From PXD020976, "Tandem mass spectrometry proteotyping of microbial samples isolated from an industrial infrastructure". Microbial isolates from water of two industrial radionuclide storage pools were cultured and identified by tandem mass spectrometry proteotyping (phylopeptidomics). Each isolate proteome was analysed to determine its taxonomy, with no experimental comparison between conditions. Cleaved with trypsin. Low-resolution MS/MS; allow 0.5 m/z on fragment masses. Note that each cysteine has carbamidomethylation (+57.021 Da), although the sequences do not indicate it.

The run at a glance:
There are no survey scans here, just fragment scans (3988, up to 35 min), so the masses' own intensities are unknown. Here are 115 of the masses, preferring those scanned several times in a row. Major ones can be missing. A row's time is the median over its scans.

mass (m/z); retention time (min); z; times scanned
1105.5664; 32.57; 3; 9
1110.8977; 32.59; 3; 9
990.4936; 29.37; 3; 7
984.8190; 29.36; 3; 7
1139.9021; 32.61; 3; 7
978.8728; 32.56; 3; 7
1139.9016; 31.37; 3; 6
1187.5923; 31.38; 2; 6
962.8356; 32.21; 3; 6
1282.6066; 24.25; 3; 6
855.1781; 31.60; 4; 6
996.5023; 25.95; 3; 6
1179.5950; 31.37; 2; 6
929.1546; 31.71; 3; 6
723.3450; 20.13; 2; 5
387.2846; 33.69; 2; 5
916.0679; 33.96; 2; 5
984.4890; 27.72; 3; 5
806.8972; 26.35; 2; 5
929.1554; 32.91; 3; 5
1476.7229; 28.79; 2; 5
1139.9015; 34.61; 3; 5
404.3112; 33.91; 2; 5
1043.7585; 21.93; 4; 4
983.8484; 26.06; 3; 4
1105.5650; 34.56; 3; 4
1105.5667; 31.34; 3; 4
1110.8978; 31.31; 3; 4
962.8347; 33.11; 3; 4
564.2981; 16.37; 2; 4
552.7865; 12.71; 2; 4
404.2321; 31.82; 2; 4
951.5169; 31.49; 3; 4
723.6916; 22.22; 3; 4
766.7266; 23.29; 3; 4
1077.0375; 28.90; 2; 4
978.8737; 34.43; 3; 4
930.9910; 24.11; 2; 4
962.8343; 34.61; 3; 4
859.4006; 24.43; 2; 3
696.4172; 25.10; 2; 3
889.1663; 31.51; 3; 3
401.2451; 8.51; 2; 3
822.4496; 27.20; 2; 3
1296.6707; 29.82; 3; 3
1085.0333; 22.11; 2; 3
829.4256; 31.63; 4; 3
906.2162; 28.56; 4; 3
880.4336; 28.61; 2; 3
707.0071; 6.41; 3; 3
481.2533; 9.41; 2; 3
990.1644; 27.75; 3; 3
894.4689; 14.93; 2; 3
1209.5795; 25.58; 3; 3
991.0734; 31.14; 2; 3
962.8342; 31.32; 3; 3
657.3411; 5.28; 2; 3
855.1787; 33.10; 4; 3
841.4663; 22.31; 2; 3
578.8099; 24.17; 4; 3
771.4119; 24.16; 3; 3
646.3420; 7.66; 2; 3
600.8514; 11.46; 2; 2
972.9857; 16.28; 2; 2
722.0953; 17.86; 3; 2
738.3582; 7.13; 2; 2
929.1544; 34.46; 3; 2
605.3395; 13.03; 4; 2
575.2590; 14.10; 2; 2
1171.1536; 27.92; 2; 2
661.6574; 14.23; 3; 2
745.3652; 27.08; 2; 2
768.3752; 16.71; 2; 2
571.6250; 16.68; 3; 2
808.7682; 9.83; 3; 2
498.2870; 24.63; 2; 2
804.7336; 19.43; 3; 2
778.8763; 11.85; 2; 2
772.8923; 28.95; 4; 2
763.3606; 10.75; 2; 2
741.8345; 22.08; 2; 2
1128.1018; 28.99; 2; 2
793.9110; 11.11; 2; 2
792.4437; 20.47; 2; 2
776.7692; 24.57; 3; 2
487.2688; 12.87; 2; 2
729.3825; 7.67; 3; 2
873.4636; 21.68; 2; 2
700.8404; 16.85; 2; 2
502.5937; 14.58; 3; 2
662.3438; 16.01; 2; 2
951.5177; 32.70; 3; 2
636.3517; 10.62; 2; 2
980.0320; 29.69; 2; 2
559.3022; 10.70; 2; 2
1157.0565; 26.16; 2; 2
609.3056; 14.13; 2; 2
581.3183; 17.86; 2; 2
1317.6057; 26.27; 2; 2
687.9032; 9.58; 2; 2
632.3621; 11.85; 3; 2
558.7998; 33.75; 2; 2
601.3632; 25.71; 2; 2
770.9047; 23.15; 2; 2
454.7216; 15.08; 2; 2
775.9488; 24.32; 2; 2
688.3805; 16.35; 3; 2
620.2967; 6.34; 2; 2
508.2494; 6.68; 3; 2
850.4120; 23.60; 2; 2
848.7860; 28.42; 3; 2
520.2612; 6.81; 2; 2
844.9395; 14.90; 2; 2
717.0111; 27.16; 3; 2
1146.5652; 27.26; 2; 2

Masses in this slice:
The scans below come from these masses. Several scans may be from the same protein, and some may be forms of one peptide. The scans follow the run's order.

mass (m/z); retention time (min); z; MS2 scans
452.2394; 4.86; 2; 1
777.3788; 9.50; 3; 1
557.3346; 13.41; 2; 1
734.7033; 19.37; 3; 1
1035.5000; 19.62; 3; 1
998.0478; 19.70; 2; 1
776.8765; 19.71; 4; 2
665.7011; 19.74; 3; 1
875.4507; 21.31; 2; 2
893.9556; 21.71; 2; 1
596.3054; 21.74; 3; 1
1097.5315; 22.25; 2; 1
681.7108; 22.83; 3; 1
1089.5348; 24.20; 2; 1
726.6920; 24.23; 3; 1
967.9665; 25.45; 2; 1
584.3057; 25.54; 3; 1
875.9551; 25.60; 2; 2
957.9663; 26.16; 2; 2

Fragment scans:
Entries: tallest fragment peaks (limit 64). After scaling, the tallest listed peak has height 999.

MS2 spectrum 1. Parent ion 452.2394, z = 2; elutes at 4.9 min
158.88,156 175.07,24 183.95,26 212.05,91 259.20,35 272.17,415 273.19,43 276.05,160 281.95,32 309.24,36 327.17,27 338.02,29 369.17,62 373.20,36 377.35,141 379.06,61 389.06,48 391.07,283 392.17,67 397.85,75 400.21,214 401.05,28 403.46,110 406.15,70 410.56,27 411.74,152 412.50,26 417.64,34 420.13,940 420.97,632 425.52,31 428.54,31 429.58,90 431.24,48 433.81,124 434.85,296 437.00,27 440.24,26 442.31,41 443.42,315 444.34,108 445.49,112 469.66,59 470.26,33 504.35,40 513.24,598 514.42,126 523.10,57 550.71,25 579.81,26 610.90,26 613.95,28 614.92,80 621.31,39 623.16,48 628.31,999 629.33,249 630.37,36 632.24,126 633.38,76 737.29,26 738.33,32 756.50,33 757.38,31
Peaks accounted for: 175.07 y1 +R, 272.17 y2 +P, 400.21 y3 +Q, 513.24 y4 +L, 628.31 y5 +D, 276.05 b2 +M[Oxidation]K, 391.07 b3 +D, 632.24 b5 +LQ, 738.33 y6-18, 443.42 precursor-18(2+), 392.17 b3 M+1, 401.05 y3 M+1, 514.42 y4 M+1, 629.33 y5 M+1
Call: M[Oxidation]KDLQPR
Reliability: almost certain
Source protein: Membrane protein insertase YidC (yidC, A0A2P4RGM9, Ralstonia pickettii)

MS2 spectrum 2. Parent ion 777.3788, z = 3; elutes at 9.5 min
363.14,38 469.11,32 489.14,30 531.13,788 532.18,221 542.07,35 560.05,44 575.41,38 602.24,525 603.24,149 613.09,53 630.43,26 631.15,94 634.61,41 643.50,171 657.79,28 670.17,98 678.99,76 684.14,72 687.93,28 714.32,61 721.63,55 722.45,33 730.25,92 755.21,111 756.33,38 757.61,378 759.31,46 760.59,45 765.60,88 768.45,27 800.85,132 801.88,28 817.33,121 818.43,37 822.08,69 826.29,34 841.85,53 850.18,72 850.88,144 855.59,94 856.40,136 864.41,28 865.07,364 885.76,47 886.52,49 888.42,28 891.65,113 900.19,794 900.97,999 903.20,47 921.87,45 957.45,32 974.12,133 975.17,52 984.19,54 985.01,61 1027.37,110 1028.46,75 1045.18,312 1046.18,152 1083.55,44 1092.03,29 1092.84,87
Peaks accounted for: 363.14 y3 +SEK, 531.13 y5 +PA, 602.24 y6 +A, 730.25 y7 +Q, 817.33 y8 +S, 888.42 y9 +A, 643.50 y14(2+), 714.32 y16(2+) +AA, 850.88 y19(2+) +GSQ, 885.76 y20(2+) +A, 489.14 b6, 560.05 b7 +A, 631.15 b8 +A, 903.20 b11 +GSQ, 974.12 b12 +A, 1045.18 b13 +A, 657.79 b16(2+) +PAT, 757.61 b19(2+) +GAA, 800.85 b20(2+) +S, 865.07 b21(2+) +Q, 900.19 b22(2+) +A, 1092.84 b26(2+), 1027.37 b13-18, 532.18 y5 M+1, 603.24 y6 M+1, 818.43 y8 M+1, 975.17 b12 M+1, 1028.46 b13-18 M+1, 1046.18 b13 M+1
Call: SASATAAAGSQAAPATGAASQAPASEK
Reliability: almost certain
Source protein: Membrane protein insertase YidC (yidC, A0A2P4RGM9, Ralstonia pickettii)

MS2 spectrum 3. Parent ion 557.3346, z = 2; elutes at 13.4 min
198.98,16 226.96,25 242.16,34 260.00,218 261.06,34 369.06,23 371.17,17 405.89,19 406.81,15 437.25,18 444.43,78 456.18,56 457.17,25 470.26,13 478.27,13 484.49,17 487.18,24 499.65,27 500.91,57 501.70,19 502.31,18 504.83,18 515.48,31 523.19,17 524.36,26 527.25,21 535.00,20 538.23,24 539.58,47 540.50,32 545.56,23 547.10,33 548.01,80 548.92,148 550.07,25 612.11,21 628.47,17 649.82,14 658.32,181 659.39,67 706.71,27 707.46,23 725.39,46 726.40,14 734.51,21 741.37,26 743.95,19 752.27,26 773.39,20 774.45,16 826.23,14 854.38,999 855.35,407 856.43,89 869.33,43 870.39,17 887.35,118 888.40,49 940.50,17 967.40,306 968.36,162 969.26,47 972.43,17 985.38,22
Peaks accounted for: 260.00 y2 +IK, 658.32 y5 +RLE, 773.39 y6 +D, 887.35 y7 +N, 226.96 b2 +LL, 456.18 b4 +ND, 612.11 b5 +R, 725.39 b6 +L, 854.38 b7 +E, 967.40 b8 +I, 242.16 y2-18, 869.33 y7-18, 707.46 b6-18, 659.39 y5 M+1, 726.40 b6 M+1, 855.35 b7 M+1, 888.40 y7 M+1, 968.36 b8 M+1
Call: LLNDRLEIK
Reliability: almost certain
Source protein: Porin (oprB, A0A2P4RBE3, Ralstonia pickettii)

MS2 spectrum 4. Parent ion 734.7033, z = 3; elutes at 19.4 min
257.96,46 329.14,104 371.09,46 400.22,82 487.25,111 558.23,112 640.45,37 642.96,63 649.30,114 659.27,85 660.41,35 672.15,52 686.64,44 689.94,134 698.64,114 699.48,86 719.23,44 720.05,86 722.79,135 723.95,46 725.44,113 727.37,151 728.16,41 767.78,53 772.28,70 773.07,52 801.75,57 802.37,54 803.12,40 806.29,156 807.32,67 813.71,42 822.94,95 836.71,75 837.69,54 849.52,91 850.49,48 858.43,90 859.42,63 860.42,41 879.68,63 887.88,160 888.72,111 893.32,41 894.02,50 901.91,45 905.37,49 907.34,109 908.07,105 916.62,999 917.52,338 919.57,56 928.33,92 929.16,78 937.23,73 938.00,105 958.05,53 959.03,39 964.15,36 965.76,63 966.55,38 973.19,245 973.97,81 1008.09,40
Peaks accounted for: 329.14 y3 +GPR, 400.22 y4 +A, 487.25 y5 +S, 558.23 y6 +A, 659.27 y7 +T, 806.29 y8 +F, 905.37 y9 +V, 801.75 y15(2+), 887.88 y17(2+) +GD, 916.62 y18(2+) +G, 973.19 y19(2+) +I, 371.09 b4, 649.30 b13(2+), 698.64 b14(2+) +V, 772.28 b15(2+) +F, 822.94 b16(2+) +T, 858.43 b17(2+) +A, 901.91 b18(2+) +S, 907.34 y18-18(2+), 689.94 b14-18(2+), 849.52 b17-18(2+), 660.41 y7 M+1, 807.32 y8 M+1
Call: SGLIGGDFPNHTTVFTASAGPR
Reliability: almost certain
Source protein: Membrane protein insertase YidC (yidC, A0A2P4RGM9, Ralstonia pickettii)

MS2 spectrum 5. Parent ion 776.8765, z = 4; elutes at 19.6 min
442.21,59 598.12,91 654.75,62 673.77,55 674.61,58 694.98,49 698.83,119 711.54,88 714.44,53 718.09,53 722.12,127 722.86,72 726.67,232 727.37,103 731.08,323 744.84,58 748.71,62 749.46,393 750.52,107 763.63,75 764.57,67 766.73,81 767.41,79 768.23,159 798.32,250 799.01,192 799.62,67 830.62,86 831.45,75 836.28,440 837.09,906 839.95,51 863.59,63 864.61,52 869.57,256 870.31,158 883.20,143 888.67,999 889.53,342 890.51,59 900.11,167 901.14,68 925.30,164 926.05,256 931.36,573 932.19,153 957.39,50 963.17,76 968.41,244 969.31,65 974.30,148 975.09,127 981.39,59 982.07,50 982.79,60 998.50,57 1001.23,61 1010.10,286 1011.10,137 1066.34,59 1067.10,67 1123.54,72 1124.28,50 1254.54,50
Peaks accounted for: 870.31 y8, 957.39 y9 +S, 763.63 y14(2+), 900.11 y17(2+) +GSE, 981.39 y18(2+) +Y, 1010.10 y19(2+) +G, 711.54 y20(3+) +L, 1123.54 y21(2+) +N, 749.46 y21(3+), 869.57 y24(3+) +VNF, 888.67 y25(3+) +G, 931.36 y26(3+) +Q, 974.30 y27(3+) +E, 442.21 b4, 598.12 b6 +GV, 839.95 b16(2+)
Call: LAEQGVNFNLGYGSEVAHNFSGGTEHLTR
Reliability: almost certain
Source protein: Porin (oprB, A0A2P4RBE3, Ralstonia pickettii)

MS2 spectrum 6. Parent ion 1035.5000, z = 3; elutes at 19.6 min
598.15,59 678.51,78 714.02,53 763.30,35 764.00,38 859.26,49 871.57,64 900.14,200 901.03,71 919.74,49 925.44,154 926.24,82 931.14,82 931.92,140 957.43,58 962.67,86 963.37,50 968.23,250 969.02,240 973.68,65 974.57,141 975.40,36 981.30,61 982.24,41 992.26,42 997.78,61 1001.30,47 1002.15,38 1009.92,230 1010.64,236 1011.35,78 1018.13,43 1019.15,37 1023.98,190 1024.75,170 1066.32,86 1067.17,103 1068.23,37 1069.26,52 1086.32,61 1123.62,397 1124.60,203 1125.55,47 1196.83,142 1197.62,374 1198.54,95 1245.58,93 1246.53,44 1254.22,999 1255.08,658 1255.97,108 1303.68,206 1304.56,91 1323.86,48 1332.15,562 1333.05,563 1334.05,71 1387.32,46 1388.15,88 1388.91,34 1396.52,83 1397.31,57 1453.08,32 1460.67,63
The same neutral mass as scan 5, in a different charge state and at about the same time. The peaks in common include that scan's y9, y14(2+), y17(2+), y19(2+), y21(2+) and y26(3+).
Peaks accounted for: 957.43 y9, 678.51 y12(2+) +HNF, 714.02 y13(2+) +A, 763.30 y14(2+) +V, 871.57 y16(2+) +SE, 900.14 y17(2+) +G, 1009.92 y19(2+) +GY, 1123.62 y21(2+) +NL, 1254.22 y23(2+) +NF, 1303.68 y24(2+) +V, 1332.15 y25(2+) +G, 1396.52 y26(2+) +Q, 931.14 y26(3+), 1460.67 y27(2+) +E, 1066.32 y20(2+) or b20-17(2+)
Call: LAEQGVNFNLGYGSEVAHNFSGGTEHLTR
Reliability: almost certain
Source protein: Porin (oprB, A0A2P4RBE3, Ralstonia pickettii)

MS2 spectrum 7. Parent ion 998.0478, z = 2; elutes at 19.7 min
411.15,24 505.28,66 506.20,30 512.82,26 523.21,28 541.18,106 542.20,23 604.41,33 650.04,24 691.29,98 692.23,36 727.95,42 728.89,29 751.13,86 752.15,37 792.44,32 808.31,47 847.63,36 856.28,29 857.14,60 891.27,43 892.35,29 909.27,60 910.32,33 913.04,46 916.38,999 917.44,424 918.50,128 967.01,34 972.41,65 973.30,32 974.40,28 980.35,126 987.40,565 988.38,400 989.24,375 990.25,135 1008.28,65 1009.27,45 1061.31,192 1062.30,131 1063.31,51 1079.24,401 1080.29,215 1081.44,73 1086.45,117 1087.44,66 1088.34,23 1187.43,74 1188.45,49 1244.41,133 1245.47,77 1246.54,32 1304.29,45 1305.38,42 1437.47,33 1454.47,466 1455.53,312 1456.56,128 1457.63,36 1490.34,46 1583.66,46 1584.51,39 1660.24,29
Peaks accounted for: 505.28 y5, 604.41 y6 +V, 691.29 y7 +S, 916.38 y10 +PGA, 987.40 y11 +A, 1086.45 y12 +V, 1187.43 y13 +T, 1244.41 y14 +G, 1454.47 y16 +PL, 727.95 y16(2+), 1583.66 y17 +E, 792.44 y17(2+), 856.28 y18(2+) +Q, 913.04 y19(2+) +I, 541.18 b5, 751.13 b7 +PL, 808.31 b8 +G, 909.27 b9 +T, 1008.28 b10 +V, 1079.24 b11 +A, 523.21 b5-18, 891.27 b9-18, 1061.31 b11-18, 980.35 a10, 506.20 y5 M+1, 542.20 b5 M+1, 692.23 y7 M+1, 752.15 b7 M+1, 910.32 b9 M+1, 917.44 y10 M+1, 988.38 y11 M+1, 1009.27 b10 M+1, 1062.30 b11-18 M+1, 1080.29 b11 M+1, 1087.44 y12 M+1, 1188.45 y13 M+1, 1245.47 y14 M+1, 1455.53 y16 M+1, 1584.51 y17 M+1
Call: IGIQEPLGTVAPGASVSATAR
Reliability: almost certain
Source protein: Membrane protein insertase YidC (yidC, A0A2P4RGM9, Ralstonia pickettii)

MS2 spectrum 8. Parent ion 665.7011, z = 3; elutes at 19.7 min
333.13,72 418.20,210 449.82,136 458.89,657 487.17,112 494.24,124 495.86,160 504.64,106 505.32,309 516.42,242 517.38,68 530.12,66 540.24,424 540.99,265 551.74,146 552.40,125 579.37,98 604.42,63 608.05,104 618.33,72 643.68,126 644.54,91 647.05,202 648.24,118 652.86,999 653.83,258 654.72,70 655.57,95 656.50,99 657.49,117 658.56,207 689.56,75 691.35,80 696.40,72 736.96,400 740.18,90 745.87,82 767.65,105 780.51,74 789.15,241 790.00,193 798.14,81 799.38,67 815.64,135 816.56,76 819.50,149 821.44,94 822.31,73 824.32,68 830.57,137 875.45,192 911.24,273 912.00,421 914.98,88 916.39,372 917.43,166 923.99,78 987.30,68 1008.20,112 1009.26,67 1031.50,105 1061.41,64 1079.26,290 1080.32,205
The same neutral mass as scan 7, at another charge and at about the same time. The peaks in common include that scan's y5, y6, y7, y10 and y11.
Peaks accounted for: 418.20 y4, 505.32 y5 +S, 604.42 y6 +V, 691.35 y7 +S, 819.50 y9 +GA, 916.39 y10 +P, 458.89 y10(2+), 987.30 y11 +A, 494.24 y11(2+), 504.64 b10(2+), 540.24 b11(2+) +A, 652.86 b14(2+) +PGA, 696.40 b15(2+) +S, 745.87 b16(2+) +V, 875.45 b19(2+) +SAT, 911.24 b20(2+) +A, 487.17 y5-18, 495.86 b10-18(2+), 736.96 b16-18(2+), 917.43 y10 M+1
Call: IGIQEPLGTVAPGASVSATAR
Reliability: highly likely
Source protein: Membrane protein insertase YidC (yidC, A0A2P4RGM9, Ralstonia pickettii)

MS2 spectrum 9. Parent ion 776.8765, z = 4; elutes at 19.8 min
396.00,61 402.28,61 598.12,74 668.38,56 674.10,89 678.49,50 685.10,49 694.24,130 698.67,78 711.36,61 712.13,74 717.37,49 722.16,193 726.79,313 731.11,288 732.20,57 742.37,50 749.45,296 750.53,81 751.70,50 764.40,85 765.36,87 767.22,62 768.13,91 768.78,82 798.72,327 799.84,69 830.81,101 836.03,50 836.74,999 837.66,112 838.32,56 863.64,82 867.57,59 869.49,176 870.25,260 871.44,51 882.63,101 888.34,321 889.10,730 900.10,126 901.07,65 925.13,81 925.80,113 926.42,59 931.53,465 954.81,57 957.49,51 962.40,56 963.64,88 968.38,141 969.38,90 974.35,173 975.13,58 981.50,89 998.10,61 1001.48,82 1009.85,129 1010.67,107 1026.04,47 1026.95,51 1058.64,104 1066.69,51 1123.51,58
Same precursor as scan 5 and at about the same time. Shared peaks include scan 5's y18(2+), y19(2+), y21(2+), y21(3+), y24(3+), y25(3+), y26(3+) and y27(3+).
Peaks accounted for: 870.25 y8, 957.49 y9 +S, 678.49 y12(2+) +HNF, 900.10 y17(2+), 981.50 y18(2+) +Y, 1009.85 y19(2+) +G, 1066.69 y20(2+) +L, 1123.51 y21(2+) +N, 749.45 y21(3+), 798.72 y22(3+) +F, 836.74 y23(3+) +N, 869.49 y24(3+) +V, 888.34 y25(3+) +G, 931.53 y26(3+) +Q, 974.35 y27(3+) +E
Call: LAEQGVNFNLGYGSEVAHNFSGGTEHLTR
Reliability: almost certain
Source protein: Porin (oprB, A0A2P4RBE3, Ralstonia pickettii)

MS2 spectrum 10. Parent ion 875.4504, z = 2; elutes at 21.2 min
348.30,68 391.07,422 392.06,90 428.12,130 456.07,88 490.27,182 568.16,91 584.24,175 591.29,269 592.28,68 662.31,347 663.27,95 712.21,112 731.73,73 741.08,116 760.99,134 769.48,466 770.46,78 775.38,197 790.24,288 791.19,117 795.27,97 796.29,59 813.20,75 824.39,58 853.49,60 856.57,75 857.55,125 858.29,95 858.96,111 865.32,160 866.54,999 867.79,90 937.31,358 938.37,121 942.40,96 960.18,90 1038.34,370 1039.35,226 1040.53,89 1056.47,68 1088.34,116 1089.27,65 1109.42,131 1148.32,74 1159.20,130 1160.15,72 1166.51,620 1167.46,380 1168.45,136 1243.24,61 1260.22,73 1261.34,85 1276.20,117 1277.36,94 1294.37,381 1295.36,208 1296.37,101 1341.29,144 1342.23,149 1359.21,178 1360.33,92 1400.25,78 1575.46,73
Peaks accounted for: 391.07 y3 +TDR, 490.27 y4 +V, 591.29 y5 +T, 662.31 y6 +A, 790.24 y7 +Q, 937.31 y8 +F, 1038.34 y9 +T, 1109.42 y10 +A, 1166.51 y11 +G, 1294.37 y12 +Q, 741.08 y13(2+) +W, 769.48 y14(2+) +G, 456.07 b4, 584.24 b5 +Q, 712.21 b7 +GA, 813.20 b8 +T, 960.18 b9 +F, 1088.34 b10 +Q, 1575.46 b15, 1148.32 y11-18, 731.73 y13-18(2+), 795.27 b8-18, 942.40 b9-18, 428.12 a4, 866.54 precursor-18(2+), 392.06 y3 M+1, 592.28 y5 M+1, 663.27 y6 M+1, 791.19 y7 M+1, 938.37 y8 M+1, 1039.35 y9 M+1, 1089.27 b10 M+1, 1167.46 y11 M+1, 1295.36 y12 M+1
Call: LVGWQGATFQATVTDR
Reliability: almost certain
Source protein: Porin (oprB, A0A2P4RBE3, Ralstonia pickettii)

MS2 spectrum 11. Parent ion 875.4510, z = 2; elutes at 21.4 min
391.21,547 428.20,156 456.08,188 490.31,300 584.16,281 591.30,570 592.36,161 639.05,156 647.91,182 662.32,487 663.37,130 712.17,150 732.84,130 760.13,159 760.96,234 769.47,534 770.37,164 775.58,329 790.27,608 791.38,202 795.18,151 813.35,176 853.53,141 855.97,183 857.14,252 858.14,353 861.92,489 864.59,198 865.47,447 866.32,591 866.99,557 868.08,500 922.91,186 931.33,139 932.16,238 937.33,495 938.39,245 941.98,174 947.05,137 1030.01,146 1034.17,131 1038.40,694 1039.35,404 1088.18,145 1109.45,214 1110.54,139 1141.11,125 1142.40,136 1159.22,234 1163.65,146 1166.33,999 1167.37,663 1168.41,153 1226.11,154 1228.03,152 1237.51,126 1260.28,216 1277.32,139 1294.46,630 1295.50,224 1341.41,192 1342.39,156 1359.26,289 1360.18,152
Same precursor as scan 10 and at about the same time. The peaks in common include that scan's y6, y7, y8, y9, y10, y11, y12 and y14(2+).
Peaks accounted for: 391.21 y3 +TDR, 490.31 y4 +V, 591.30 y5 +T, 662.32 y6 +A, 790.27 y7 +Q, 937.33 y8 +F, 1038.40 y9 +T, 1109.45 y10 +A, 1166.33 y11 +G, 1294.46 y12 +Q, 647.91 y12(2+), 769.47 y14(2+) +GW, 456.08 b4, 584.16 b5 +Q, 712.17 b7 +GA, 813.35 b8 +T, 795.18 b8-18, 1142.40 b11-17, 428.20 a4, 866.32 precursor-18(2+), 592.36 y5 M+1, 663.37 y6 M+1, 791.38 y7 M+1, 938.39 y8 M+1, 1039.35 y9 M+1, 1110.54 y10 M+1, 1167.37 y11 M+1, 1295.50 y12 M+1
Call: LVGWQGATFQATVTDR
Reliability: almost certain
Source protein: Porin (oprB, A0A2P4RBE3, Ralstonia pickettii)

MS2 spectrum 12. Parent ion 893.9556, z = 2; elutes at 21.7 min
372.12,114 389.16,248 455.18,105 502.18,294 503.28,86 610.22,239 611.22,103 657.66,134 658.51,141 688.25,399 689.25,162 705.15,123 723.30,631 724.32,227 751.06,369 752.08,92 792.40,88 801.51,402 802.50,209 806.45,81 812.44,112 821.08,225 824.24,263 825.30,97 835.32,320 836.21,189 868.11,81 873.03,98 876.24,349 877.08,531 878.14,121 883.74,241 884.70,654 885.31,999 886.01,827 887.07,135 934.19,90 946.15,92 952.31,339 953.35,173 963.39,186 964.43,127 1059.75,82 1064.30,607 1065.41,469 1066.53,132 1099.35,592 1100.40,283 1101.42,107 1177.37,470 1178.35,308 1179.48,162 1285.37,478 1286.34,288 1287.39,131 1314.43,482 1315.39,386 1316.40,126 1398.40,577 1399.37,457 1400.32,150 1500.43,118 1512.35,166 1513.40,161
Peaks accounted for: 389.16 y3 +NQK, 502.18 y4 +L, 688.25 y5 +W, 835.32 y6 +F, 963.39 y7 +Q, 1064.30 y8 +T, 1177.37 y9 +L, 1314.43 y10 +H, 657.66 y10(2+), 1500.43 y11 +W, 751.06 y11(2+), 801.51 y12(2+) +T, 610.22 b5, 723.30 b6 +L, 824.24 b7 +T, 952.31 b8 +Q, 1099.35 b9 +F, 1285.37 b10 +W, 1398.40 b11 +L, 372.12 y3-17, 455.18 b4-18, 705.15 b6-18, 934.19 b8-18, 884.70 precursor-18(2+), 503.28 y4 M+1, 611.22 b5 M+1, 689.25 y5 M+1, 724.32 b6 M+1, 825.30 b7 M+1, 836.21 y6 M+1, 953.35 b8 M+1, 964.43 y7 M+1, 1065.41 y8 M+1, 1100.40 b9 M+1, 1178.35 y9 M+1, 1286.34 b10 M+1, 1315.39 y10 M+1, 1399.37 b11 M+1
Call: GQTWHLTQFWLNQK
Reliability: almost certain
Source protein: Porin (oprB, A0A2P4RBE3, Ralstonia pickettii)

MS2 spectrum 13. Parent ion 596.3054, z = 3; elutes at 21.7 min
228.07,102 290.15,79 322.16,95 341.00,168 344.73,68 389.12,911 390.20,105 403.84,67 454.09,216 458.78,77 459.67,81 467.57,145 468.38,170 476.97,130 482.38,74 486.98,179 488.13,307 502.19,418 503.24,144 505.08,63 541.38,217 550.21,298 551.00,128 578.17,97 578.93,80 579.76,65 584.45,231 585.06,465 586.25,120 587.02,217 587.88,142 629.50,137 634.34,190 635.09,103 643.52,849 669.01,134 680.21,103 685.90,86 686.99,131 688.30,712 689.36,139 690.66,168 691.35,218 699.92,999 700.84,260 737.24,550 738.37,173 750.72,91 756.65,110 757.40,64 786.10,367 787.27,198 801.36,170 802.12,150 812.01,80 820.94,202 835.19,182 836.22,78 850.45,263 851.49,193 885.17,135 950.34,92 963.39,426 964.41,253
Same neutral mass as scan 12, in a different charge state and at about the same time. Recurring here: that scan's y3, y4, y5, y7, y11(2+) and y12(2+).
Peaks accounted for: 389.12 y3 +NQK, 502.19 y4 +L, 688.30 y5 +W, 344.73 y5(2+), 963.39 y7 +QF, 482.38 y7(2+), 750.72 y11(2+), 801.36 y12(2+) +T, 476.97 b8(2+), 550.21 b9(2+) +F, 643.52 b10(2+) +W, 699.92 b11(2+) +L, 820.94 b13(2+) +NQ, 403.84 b7-18(2+), 634.34 b10-18(2+), 390.20 y3 M+1, 503.24 y4 M+1, 689.36 y5 M+1, 964.41 y7 M+1
Call: GQTWHLTQFWLNQK
Reliability: almost certain
Source protein: Porin (oprB, A0A2P4RBE3, Ralstonia pickettii)

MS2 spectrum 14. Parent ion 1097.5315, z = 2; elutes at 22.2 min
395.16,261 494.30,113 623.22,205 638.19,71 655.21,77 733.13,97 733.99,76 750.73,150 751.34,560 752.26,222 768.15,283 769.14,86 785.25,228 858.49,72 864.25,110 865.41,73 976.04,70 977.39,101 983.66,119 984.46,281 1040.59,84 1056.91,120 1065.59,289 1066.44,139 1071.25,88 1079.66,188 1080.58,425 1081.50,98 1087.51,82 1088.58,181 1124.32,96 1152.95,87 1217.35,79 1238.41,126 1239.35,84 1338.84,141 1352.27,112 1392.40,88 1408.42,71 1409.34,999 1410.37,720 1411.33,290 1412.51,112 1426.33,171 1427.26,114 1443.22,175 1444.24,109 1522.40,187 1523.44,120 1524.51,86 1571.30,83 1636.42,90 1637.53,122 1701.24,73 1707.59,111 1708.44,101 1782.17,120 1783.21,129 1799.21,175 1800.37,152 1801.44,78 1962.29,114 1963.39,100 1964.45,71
Peaks accounted for: 395.16 y3 +YGR, 494.30 y4 +V, 623.22 y5 +E, 751.34 y6 +Q, 864.25 y7 +I, 977.39 y8 +L, 1124.32 y9 +M[Oxidation], 1238.41 y10 +N, 1352.27 y11 +N, 1409.34 y12 +G, 1522.40 y13 +I, 1636.42 y14 +N, 1707.59 y15 +A, 1040.59 y19(2+), 785.25 b8, 1217.35 b12, 733.13 y6-18, 655.21 b7-17, 768.15 b8-17, 1088.58 precursor-18(2+), 752.26 y6 M+1, 769.14 b8-17 M+1, 865.41 y7 M+1, 1239.35 y10 M+1, 1410.37 y12 M+1, 1523.44 y13 M+1, 1708.44 y15 M+1
Call: NLGSDANIGNNM[Oxidation]LIQEVYGR
Reliability: almost certain
Source protein: Porin (oprB, A0A2P4RBE3, Ralstonia pickettii)

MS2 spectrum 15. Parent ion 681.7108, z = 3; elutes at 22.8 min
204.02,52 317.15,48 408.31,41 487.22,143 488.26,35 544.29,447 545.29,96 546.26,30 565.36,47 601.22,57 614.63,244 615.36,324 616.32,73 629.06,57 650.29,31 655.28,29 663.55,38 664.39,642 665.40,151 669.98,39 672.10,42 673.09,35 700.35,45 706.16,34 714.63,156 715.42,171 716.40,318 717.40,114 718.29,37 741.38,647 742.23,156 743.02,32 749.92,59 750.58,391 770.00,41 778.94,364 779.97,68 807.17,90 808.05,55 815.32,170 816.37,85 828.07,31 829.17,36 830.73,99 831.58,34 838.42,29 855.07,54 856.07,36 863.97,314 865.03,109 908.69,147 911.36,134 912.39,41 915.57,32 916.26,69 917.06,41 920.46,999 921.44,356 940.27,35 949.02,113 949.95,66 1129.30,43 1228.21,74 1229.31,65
Peaks accounted for: 204.02 y2 +GK, 317.15 y3 +L, 487.22 y5 +GI, 544.29 y6 +G, 615.36 y7 +A, 716.40 y8 +T, 815.32 y9 +V, 408.31 y9(2+), 700.35 b7, 565.36 b11(2+), 664.39 b13(2+) +VV, 714.63 b14(2+) +T, 750.58 b15(2+) +A, 778.94 b16(2+) +G, 807.17 b17(2+) +G, 863.97 b18(2+) +I, 920.46 b19(2+) +L, 949.02 b20(2+) +G, 655.28 b13-18(2+), 741.38 b15-18(2+), 911.36 b19-18(2+), 614.63 y19(3+) or b12(2+), 488.26 y5 M+1, 545.29 y6 M+1, 616.32 y7 M+1, 717.40 y8 M+1, 816.37 y9 M+1
Call: AMLEALAKGDEVVTAGGILGK
Reliability: almost certain
Source protein: Sec translocon accessory complex subunit YajC (yajC, A0A1C0XE59, Ralstonia pickettii)

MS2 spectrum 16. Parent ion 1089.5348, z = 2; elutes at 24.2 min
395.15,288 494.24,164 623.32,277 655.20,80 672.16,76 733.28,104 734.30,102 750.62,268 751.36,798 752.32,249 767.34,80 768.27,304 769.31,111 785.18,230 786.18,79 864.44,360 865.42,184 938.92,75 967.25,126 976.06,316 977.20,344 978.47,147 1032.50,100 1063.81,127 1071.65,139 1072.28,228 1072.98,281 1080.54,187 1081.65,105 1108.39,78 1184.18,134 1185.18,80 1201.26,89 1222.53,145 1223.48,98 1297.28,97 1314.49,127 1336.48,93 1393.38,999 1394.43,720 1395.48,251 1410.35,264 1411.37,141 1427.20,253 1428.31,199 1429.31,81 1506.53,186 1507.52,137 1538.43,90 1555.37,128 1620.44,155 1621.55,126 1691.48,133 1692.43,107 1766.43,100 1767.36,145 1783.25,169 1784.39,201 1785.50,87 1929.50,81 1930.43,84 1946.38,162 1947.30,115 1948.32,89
Relative to scan 14, this peptide measures about 15.99 Da lighter. The peaks in common include that scan's b8, y3, y4, y5, y6, y7 and y8. Moved by the same mass: that scan's b12 to 1201.26, y9 to 1108.39, y10 to 1222.53, y11 to 1336.48, y12 to 1393.38.
Peaks accounted for: 395.15 y3 +YGR, 494.24 y4 +V, 623.32 y5 +E, 751.36 y6 +Q, 864.44 y7 +I, 977.20 y8 +L, 1108.39 y9 +M, 1222.53 y10 +N, 1336.48 y11 +N, 1393.38 y12 +G, 1506.53 y13 +I, 976.06 y18(2+), 1032.50 y19(2+) +L, 672.16 b7, 785.18 b8 +I, 1201.26 b12, 1314.49 b13 +L, 733.28 y6-18, 655.20 b7-17, 767.34 b8-18, 768.27 b8-17, 1080.54 precursor-18(2+), 752.32 y6 M+1, 769.31 b8-17 M+1, 786.18 b8 M+1, 865.42 y7 M+1, 1223.48 y10 M+1, 1394.43 y12 M+1, 1507.52 y13 M+1
Call: NLGSDANIGNNMLIQEVYGR
Reliability: almost certain
Source protein: Porin (oprB, A0A2P4RBE3, Ralstonia pickettii)

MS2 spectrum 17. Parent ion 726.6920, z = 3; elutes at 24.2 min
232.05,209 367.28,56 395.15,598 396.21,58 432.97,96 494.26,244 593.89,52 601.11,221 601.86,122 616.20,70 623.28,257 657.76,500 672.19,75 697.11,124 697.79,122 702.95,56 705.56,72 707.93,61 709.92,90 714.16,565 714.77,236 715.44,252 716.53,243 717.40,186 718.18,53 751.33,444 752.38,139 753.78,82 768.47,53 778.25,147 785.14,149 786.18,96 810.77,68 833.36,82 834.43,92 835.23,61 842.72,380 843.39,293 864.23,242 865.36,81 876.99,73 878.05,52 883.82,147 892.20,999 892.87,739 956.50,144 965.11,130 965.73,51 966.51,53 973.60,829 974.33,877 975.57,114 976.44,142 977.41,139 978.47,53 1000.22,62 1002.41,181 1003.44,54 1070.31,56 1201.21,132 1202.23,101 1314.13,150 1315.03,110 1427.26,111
Same neutral mass as scan 16, at another charge and at about the same time. Recurring here: that scan's b7, b8, y3, y4, y5, y6, y7 and y18(2+).
Peaks accounted for: 232.05 y2 +GR, 395.15 y3 +Y, 494.26 y4 +V, 623.28 y5 +E, 751.33 y6 +Q, 864.23 y7 +I, 432.97 y7(2+), 697.11 y12(2+), 753.78 y13(2+) +I, 810.77 y14(2+) +N, 976.44 y18(2+), 672.19 b7, 785.14 b8 +I, 956.50 b10 +GN, 1070.31 b11 +N, 601.11 b12(2+) +M, 657.76 b13(2+) +L, 714.16 b14(2+) +I, 778.25 b15(2+) +Q, 842.72 b16(2+) +E, 892.20 b17(2+) +V, 974.33 b18(2+) +Y, 1002.41 b19(2+) +G, 705.56 b14-18(2+), 965.11 b18-18(2+), 396.21 y3 M+1, 752.38 y6 M+1, 786.18 b8 M+1, 865.36 y7 M+1
Call: NLGSDANIGNNMLIQEVYGR
Reliability: almost certain
Source protein: Porin (oprB, A0A2P4RBE3, Ralstonia pickettii)

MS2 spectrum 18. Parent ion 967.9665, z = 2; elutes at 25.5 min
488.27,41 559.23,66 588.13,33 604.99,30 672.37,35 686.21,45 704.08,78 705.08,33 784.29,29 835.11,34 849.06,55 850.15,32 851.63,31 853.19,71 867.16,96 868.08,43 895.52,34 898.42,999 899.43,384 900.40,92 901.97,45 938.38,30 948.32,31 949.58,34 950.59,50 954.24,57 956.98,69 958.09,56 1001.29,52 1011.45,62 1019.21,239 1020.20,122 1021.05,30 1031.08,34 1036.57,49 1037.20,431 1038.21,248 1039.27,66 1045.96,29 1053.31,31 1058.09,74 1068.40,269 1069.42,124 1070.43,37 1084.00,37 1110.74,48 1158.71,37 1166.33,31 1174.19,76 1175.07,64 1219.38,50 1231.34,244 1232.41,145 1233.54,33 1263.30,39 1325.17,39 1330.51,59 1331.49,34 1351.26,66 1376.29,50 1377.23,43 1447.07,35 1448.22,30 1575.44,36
Peaks accounted for: 488.27 y4, 559.23 y5 +A, 672.37 y6 +L, 898.42 y8 +PE, 1011.45 y9 +L, 1068.40 y10 +G, 1231.34 y11 +Y, 1330.51 y12 +V, 604.99 b5, 704.08 b6 +V, 867.16 b7 +Y, 1037.20 b9 +GL, 1263.30 b11 +PE, 1575.44 b14 +LAQ, 784.29 y7-17, 686.21 b6-18, 849.06 b7-18, 1019.21 b9-18, 705.08 b6 M+1, 850.15 b7-18 M+1, 868.08 b7 M+1, 899.43 y8 M+1, 1020.20 b9-18 M+1, 1038.21 b9 M+1, 1069.42 y10 M+1, 1232.41 y11 M+1, 1331.49 y12 M+1
Call: TSDDWVYGLPELAQGQR
Reliability: almost certain
Source protein: N-acetyl-gamma-glutamyl-phosphate reductase (argC, A0A9Q2CEC3, Ralstonia pickettii)

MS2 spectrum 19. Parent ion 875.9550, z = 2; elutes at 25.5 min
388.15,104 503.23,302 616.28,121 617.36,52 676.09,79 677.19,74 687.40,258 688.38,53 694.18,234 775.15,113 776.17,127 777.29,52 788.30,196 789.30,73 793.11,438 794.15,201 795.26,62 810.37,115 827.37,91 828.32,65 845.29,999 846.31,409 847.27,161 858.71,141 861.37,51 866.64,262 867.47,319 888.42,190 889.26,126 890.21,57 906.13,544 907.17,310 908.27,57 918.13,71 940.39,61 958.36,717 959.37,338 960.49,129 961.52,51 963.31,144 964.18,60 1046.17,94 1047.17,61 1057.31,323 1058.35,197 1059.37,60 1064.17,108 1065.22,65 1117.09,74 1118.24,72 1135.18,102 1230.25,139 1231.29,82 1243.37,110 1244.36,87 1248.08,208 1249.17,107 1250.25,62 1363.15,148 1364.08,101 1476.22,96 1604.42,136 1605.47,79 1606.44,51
Peaks accounted for: 388.15 y3 +LQK, 503.23 y4 +D, 616.28 y5 +L, 687.40 y6 +A, 788.30 y7 +T, 845.29 y8 +G, 958.36 y9 +I, 1057.31 y10 +V, 1243.37 y11 +W, 694.18 b5, 793.11 b6 +V, 906.13 b7 +I, 963.31 b8 +G, 1064.17 b9 +T, 1135.18 b10 +A, 1604.42 b14, 827.37 y8-18, 940.39 y9-18, 676.09 b5-18, 775.15 b6-18, 776.17 b6-17, 888.42 b7-18, 866.64 precursor-18(2+), 617.36 y5 M+1, 688.38 y6 M+1, 777.29 b6-17 M+1, 789.30 y7 M+1, 794.15 b6 M+1, 846.31 y8 M+1, 907.17 b7 M+1, 959.37 y9 M+1, 964.18 b8 M+1, 1058.35 y10 M+1, 1065.22 b9 M+1, 1244.36 y11 M+1, 1605.47 b14 M+1
Call: YTDQWVIGTALDLQK
Reliability: almost certain
Source protein: Porin (oprB, A0A2P4RBE3, Ralstonia pickettii)

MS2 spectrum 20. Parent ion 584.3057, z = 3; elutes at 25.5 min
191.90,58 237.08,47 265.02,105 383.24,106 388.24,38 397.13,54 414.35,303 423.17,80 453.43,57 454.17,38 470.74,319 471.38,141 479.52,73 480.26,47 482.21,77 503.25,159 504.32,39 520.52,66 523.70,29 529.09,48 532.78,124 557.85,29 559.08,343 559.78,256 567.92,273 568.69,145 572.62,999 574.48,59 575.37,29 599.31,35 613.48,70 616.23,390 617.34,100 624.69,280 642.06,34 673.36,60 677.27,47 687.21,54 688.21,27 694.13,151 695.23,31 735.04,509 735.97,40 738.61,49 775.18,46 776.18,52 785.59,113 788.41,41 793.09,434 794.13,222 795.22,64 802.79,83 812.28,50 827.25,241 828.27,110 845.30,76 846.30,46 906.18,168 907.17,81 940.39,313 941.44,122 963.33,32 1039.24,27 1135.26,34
The same neutral mass as scan 19, in a different charge state and at about the same time. The peaks in common include scan 19's b7, b8, y3, y4, y5, y6, y7 and y8.
Peaks accounted for: 388.24 y3 +LQK, 503.25 y4 +D, 616.23 y5 +L, 687.21 y6 +A, 788.41 y7 +T, 845.30 y8 +G, 423.17 y8(2+), 265.02 b2 +YT, 694.13 b5 +DQW, 793.09 b6 +V, 906.18 b7 +I, 963.33 b8 +G, 482.21 b8(2+), 532.78 b9(2+) +T, 567.92 b10(2+) +A, 624.69 b11(2+) +L, 802.79 b14(2+) +DLQ, 599.31 y5-17, 827.25 y8-18, 414.35 y8-18(2+), 470.74 y9-18(2+), 775.18 b6-18, 776.18 b6-17, 559.08 b10-18(2+), 237.08 a2, 504.32 y4 M+1, 617.34 y5 M+1, 688.21 y6 M+1, 695.23 b5 M+1, 794.13 b6 M+1, 828.27 y8-18 M+1, 846.30 y8 M+1, 907.17 b7 M+1
Call: YTDQWVIGTALDLQK
Reliability: almost certain
Source protein: Porin (oprB, A0A2P4RBE3, Ralstonia pickettii)

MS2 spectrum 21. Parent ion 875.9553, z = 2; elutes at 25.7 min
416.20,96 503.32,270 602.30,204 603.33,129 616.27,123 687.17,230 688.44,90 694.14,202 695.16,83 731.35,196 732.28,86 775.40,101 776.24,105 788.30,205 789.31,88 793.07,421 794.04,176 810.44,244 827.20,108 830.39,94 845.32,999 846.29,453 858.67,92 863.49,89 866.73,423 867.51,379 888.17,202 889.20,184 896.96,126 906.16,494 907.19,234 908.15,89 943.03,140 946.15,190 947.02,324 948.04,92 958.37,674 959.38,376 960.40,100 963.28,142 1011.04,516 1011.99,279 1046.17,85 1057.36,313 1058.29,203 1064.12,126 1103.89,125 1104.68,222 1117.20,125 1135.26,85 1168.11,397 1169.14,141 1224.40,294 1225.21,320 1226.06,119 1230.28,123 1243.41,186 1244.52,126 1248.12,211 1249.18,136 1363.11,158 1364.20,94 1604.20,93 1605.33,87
The same precursor as scan 19 and at about the same time. Recurring here: scan 19's y4, y5, y6, y7, y8, y9, y10 and y11.
Peaks accounted for: 503.32 y4, 616.27 y5 +L, 687.17 y6 +A, 788.30 y7 +T, 845.32 y8 +G, 958.37 y9 +I, 1057.36 y10 +V, 1243.41 y11 +W, 694.14 b5, 793.07 b6 +V, 906.16 b7 +I, 963.28 b8 +G, 1064.12 b9 +T, 1135.26 b10 +A, 827.20 y8-18, 776.24 b6-17, 888.17 b7-18, 946.15 b8-17, 1046.17 b9-18, 1117.20 b10-18, 1230.28 b11-18, 866.73 precursor-18(2+), 695.16 b5 M+1, 789.31 y7 M+1, 794.04 b6 M+1, 846.29 y8 M+1, 907.19 b7 M+1, 959.38 y9 M+1, 1058.29 y10 M+1, 1244.52 y11 M+1
Call: YTDQWVIGTALDLQK
Reliability: almost certain
Source protein: Porin (oprB, A0A2P4RBE3, Ralstonia pickettii)

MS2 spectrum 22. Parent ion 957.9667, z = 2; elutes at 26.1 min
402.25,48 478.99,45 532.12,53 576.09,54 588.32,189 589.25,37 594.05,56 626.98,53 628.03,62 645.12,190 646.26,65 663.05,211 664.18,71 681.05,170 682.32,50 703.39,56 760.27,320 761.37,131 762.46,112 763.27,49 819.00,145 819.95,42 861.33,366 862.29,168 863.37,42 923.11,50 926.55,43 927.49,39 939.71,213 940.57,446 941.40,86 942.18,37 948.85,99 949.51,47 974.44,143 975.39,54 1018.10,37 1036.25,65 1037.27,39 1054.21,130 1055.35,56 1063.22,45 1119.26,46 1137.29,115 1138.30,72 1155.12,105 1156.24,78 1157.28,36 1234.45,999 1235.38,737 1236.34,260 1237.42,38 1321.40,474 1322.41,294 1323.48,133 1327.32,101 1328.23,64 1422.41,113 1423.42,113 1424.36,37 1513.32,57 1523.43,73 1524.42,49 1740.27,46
Peaks accounted for: 402.25 y4, 588.32 y5 +W, 760.27 y7 +GD, 861.33 y8 +T, 974.44 y9 +L, 1137.29 y10 +Y, 1234.45 y11 +P, 1321.40 y12 +S, 1422.41 y13 +T, 1523.43 y14 +T, 819.00 y15(2+) +I, 594.05 b5, 681.05 b6 +S, 1054.21 b9 +PYL, 1155.12 b10 +T, 1327.32 b12 +GD, 1513.32 b13 +W, 1119.26 y10-18, 576.09 b5-18, 663.05 b6-18, 923.11 b8-18, 1036.25 b9-18, 948.85 precursor-18(2+), 589.25 y5 M+1, 664.18 b6-18 M+1, 761.37 y7 M+1, 862.29 y8 M+1, 975.39 y9 M+1, 1037.27 b9-18 M+1, 1055.35 b9 M+1, 1138.30 y10 M+1, 1156.24 b10 M+1, 1235.38 y11 M+1, 1322.41 y12 M+1, 1328.23 b12 M+1, 1423.42 y13 M+1, 1524.42 y14 M+1
Call: YDITTSPYLTGDWGGLR
Reliability: almost certain
Source protein: Porin (oprB, A0A2P4RBE3, Ralstonia pickettii)

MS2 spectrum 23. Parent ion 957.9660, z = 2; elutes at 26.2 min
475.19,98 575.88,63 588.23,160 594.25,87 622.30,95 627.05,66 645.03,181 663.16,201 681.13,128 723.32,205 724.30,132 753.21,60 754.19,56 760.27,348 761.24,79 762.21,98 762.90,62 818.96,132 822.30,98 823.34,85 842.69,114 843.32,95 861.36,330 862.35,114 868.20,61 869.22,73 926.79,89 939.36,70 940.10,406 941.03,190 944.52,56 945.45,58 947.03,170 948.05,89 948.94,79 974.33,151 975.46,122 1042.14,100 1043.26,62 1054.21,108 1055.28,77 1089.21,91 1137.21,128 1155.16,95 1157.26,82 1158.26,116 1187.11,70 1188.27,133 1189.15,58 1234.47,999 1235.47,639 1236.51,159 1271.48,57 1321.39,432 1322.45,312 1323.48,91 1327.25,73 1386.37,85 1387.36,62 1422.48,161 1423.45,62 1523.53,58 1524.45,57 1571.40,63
The same precursor as scan 22 and at about the same time. Shared peaks include scan 22's y7, y8, y9, y11, y12, y13, y14 and y15(2+).
Peaks accounted for: 588.23 y5, 760.27 y7 +GD, 861.36 y8 +T, 974.33 y9 +L, 1234.47 y11 +PY, 1321.39 y12 +S, 1422.48 y13 +T, 1523.53 y14 +T, 762.21 y14(2+), 818.96 y15(2+) +I, 594.25 b5, 681.13 b6 +S, 1054.21 b9 +PYL, 1155.16 b10 +T, 1327.25 b12 +GD, 843.32 y8-18, 753.21 y14-18(2+), 475.19 b4-18, 663.16 b6-18, 1137.21 y10 or b10-18, 761.24 y7 M+1, 862.35 y8 M+1, 1055.28 b9 M+1, 1235.47 y11 M+1, 1322.45 y12 M+1, 1423.45 y13 M+1, 1524.45 y14 M+1
Call: YDITTSPYLTGDWGGLR
Reliability: almost certain
Source protein: Porin (oprB, A0A2P4RBE3, Ralstonia pickettii)

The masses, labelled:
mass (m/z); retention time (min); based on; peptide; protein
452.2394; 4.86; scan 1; M[Oxidation]KDLQPR; yidC
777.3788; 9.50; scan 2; SASATAAAGSQAAPATGAASQAPASEK; yidC
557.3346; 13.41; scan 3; LLNDRLEIK; oprB
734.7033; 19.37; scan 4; SGLIGGDFPNHTTVFTASAGPR; yidC
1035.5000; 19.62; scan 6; LAEQGVNFNLGYGSEVAHNFSGGTEHLTR; oprB
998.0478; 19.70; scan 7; IGIQEPLGTVAPGASVSATAR; yidC
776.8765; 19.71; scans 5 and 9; LAEQGVNFNLGYGSEVAHNFSGGTEHLTR; oprB
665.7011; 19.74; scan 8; IGIQEPLGTVAPGASVSATAR; yidC
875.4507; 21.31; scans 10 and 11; LVGWQGATFQATVTDR; oprB
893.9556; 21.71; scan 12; GQTWHLTQFWLNQK; oprB
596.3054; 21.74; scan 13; GQTWHLTQFWLNQK; oprB
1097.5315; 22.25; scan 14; NLGSDANIGNNM[Oxidation]LIQEVYGR; oprB
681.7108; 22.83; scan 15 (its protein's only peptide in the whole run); AMLEALAKGDEVVTAGGILGK; yajC (rests on one peptide)
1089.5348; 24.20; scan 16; NLGSDANIGNNMLIQEVYGR; oprB
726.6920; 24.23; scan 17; NLGSDANIGNNMLIQEVYGR; oprB
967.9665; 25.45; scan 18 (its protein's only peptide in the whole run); TSDDWVYGLPELAQGQR; argC (rests on one peptide)
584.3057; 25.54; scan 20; YTDQWVIGTALDLQK; oprB
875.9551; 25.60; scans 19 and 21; YTDQWVIGTALDLQK; oprB
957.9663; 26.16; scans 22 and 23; YDITTSPYLTGDWGGLR; oprB

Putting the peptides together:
- Scans 1, 2, 4, 7 and 8: 4 peptides of Membrane protein insertase YidC (yidC, A0A2P4RGM9, Ralstonia pickettii). These scans cover residues 58-84, 134-155, 296-316 and 393-399 of its 554 residues.
- Scans 3, 5, 6, 9, 10, 11, 12, 13, 14, 16, 17, 19, 20, 21, 22 and 23: 7 peptides of Porin (oprB, A0A2P4RBE3, Ralstonia pickettii). These scans cover residues 43-59, 62-121 and 125-167 of its 451 residues.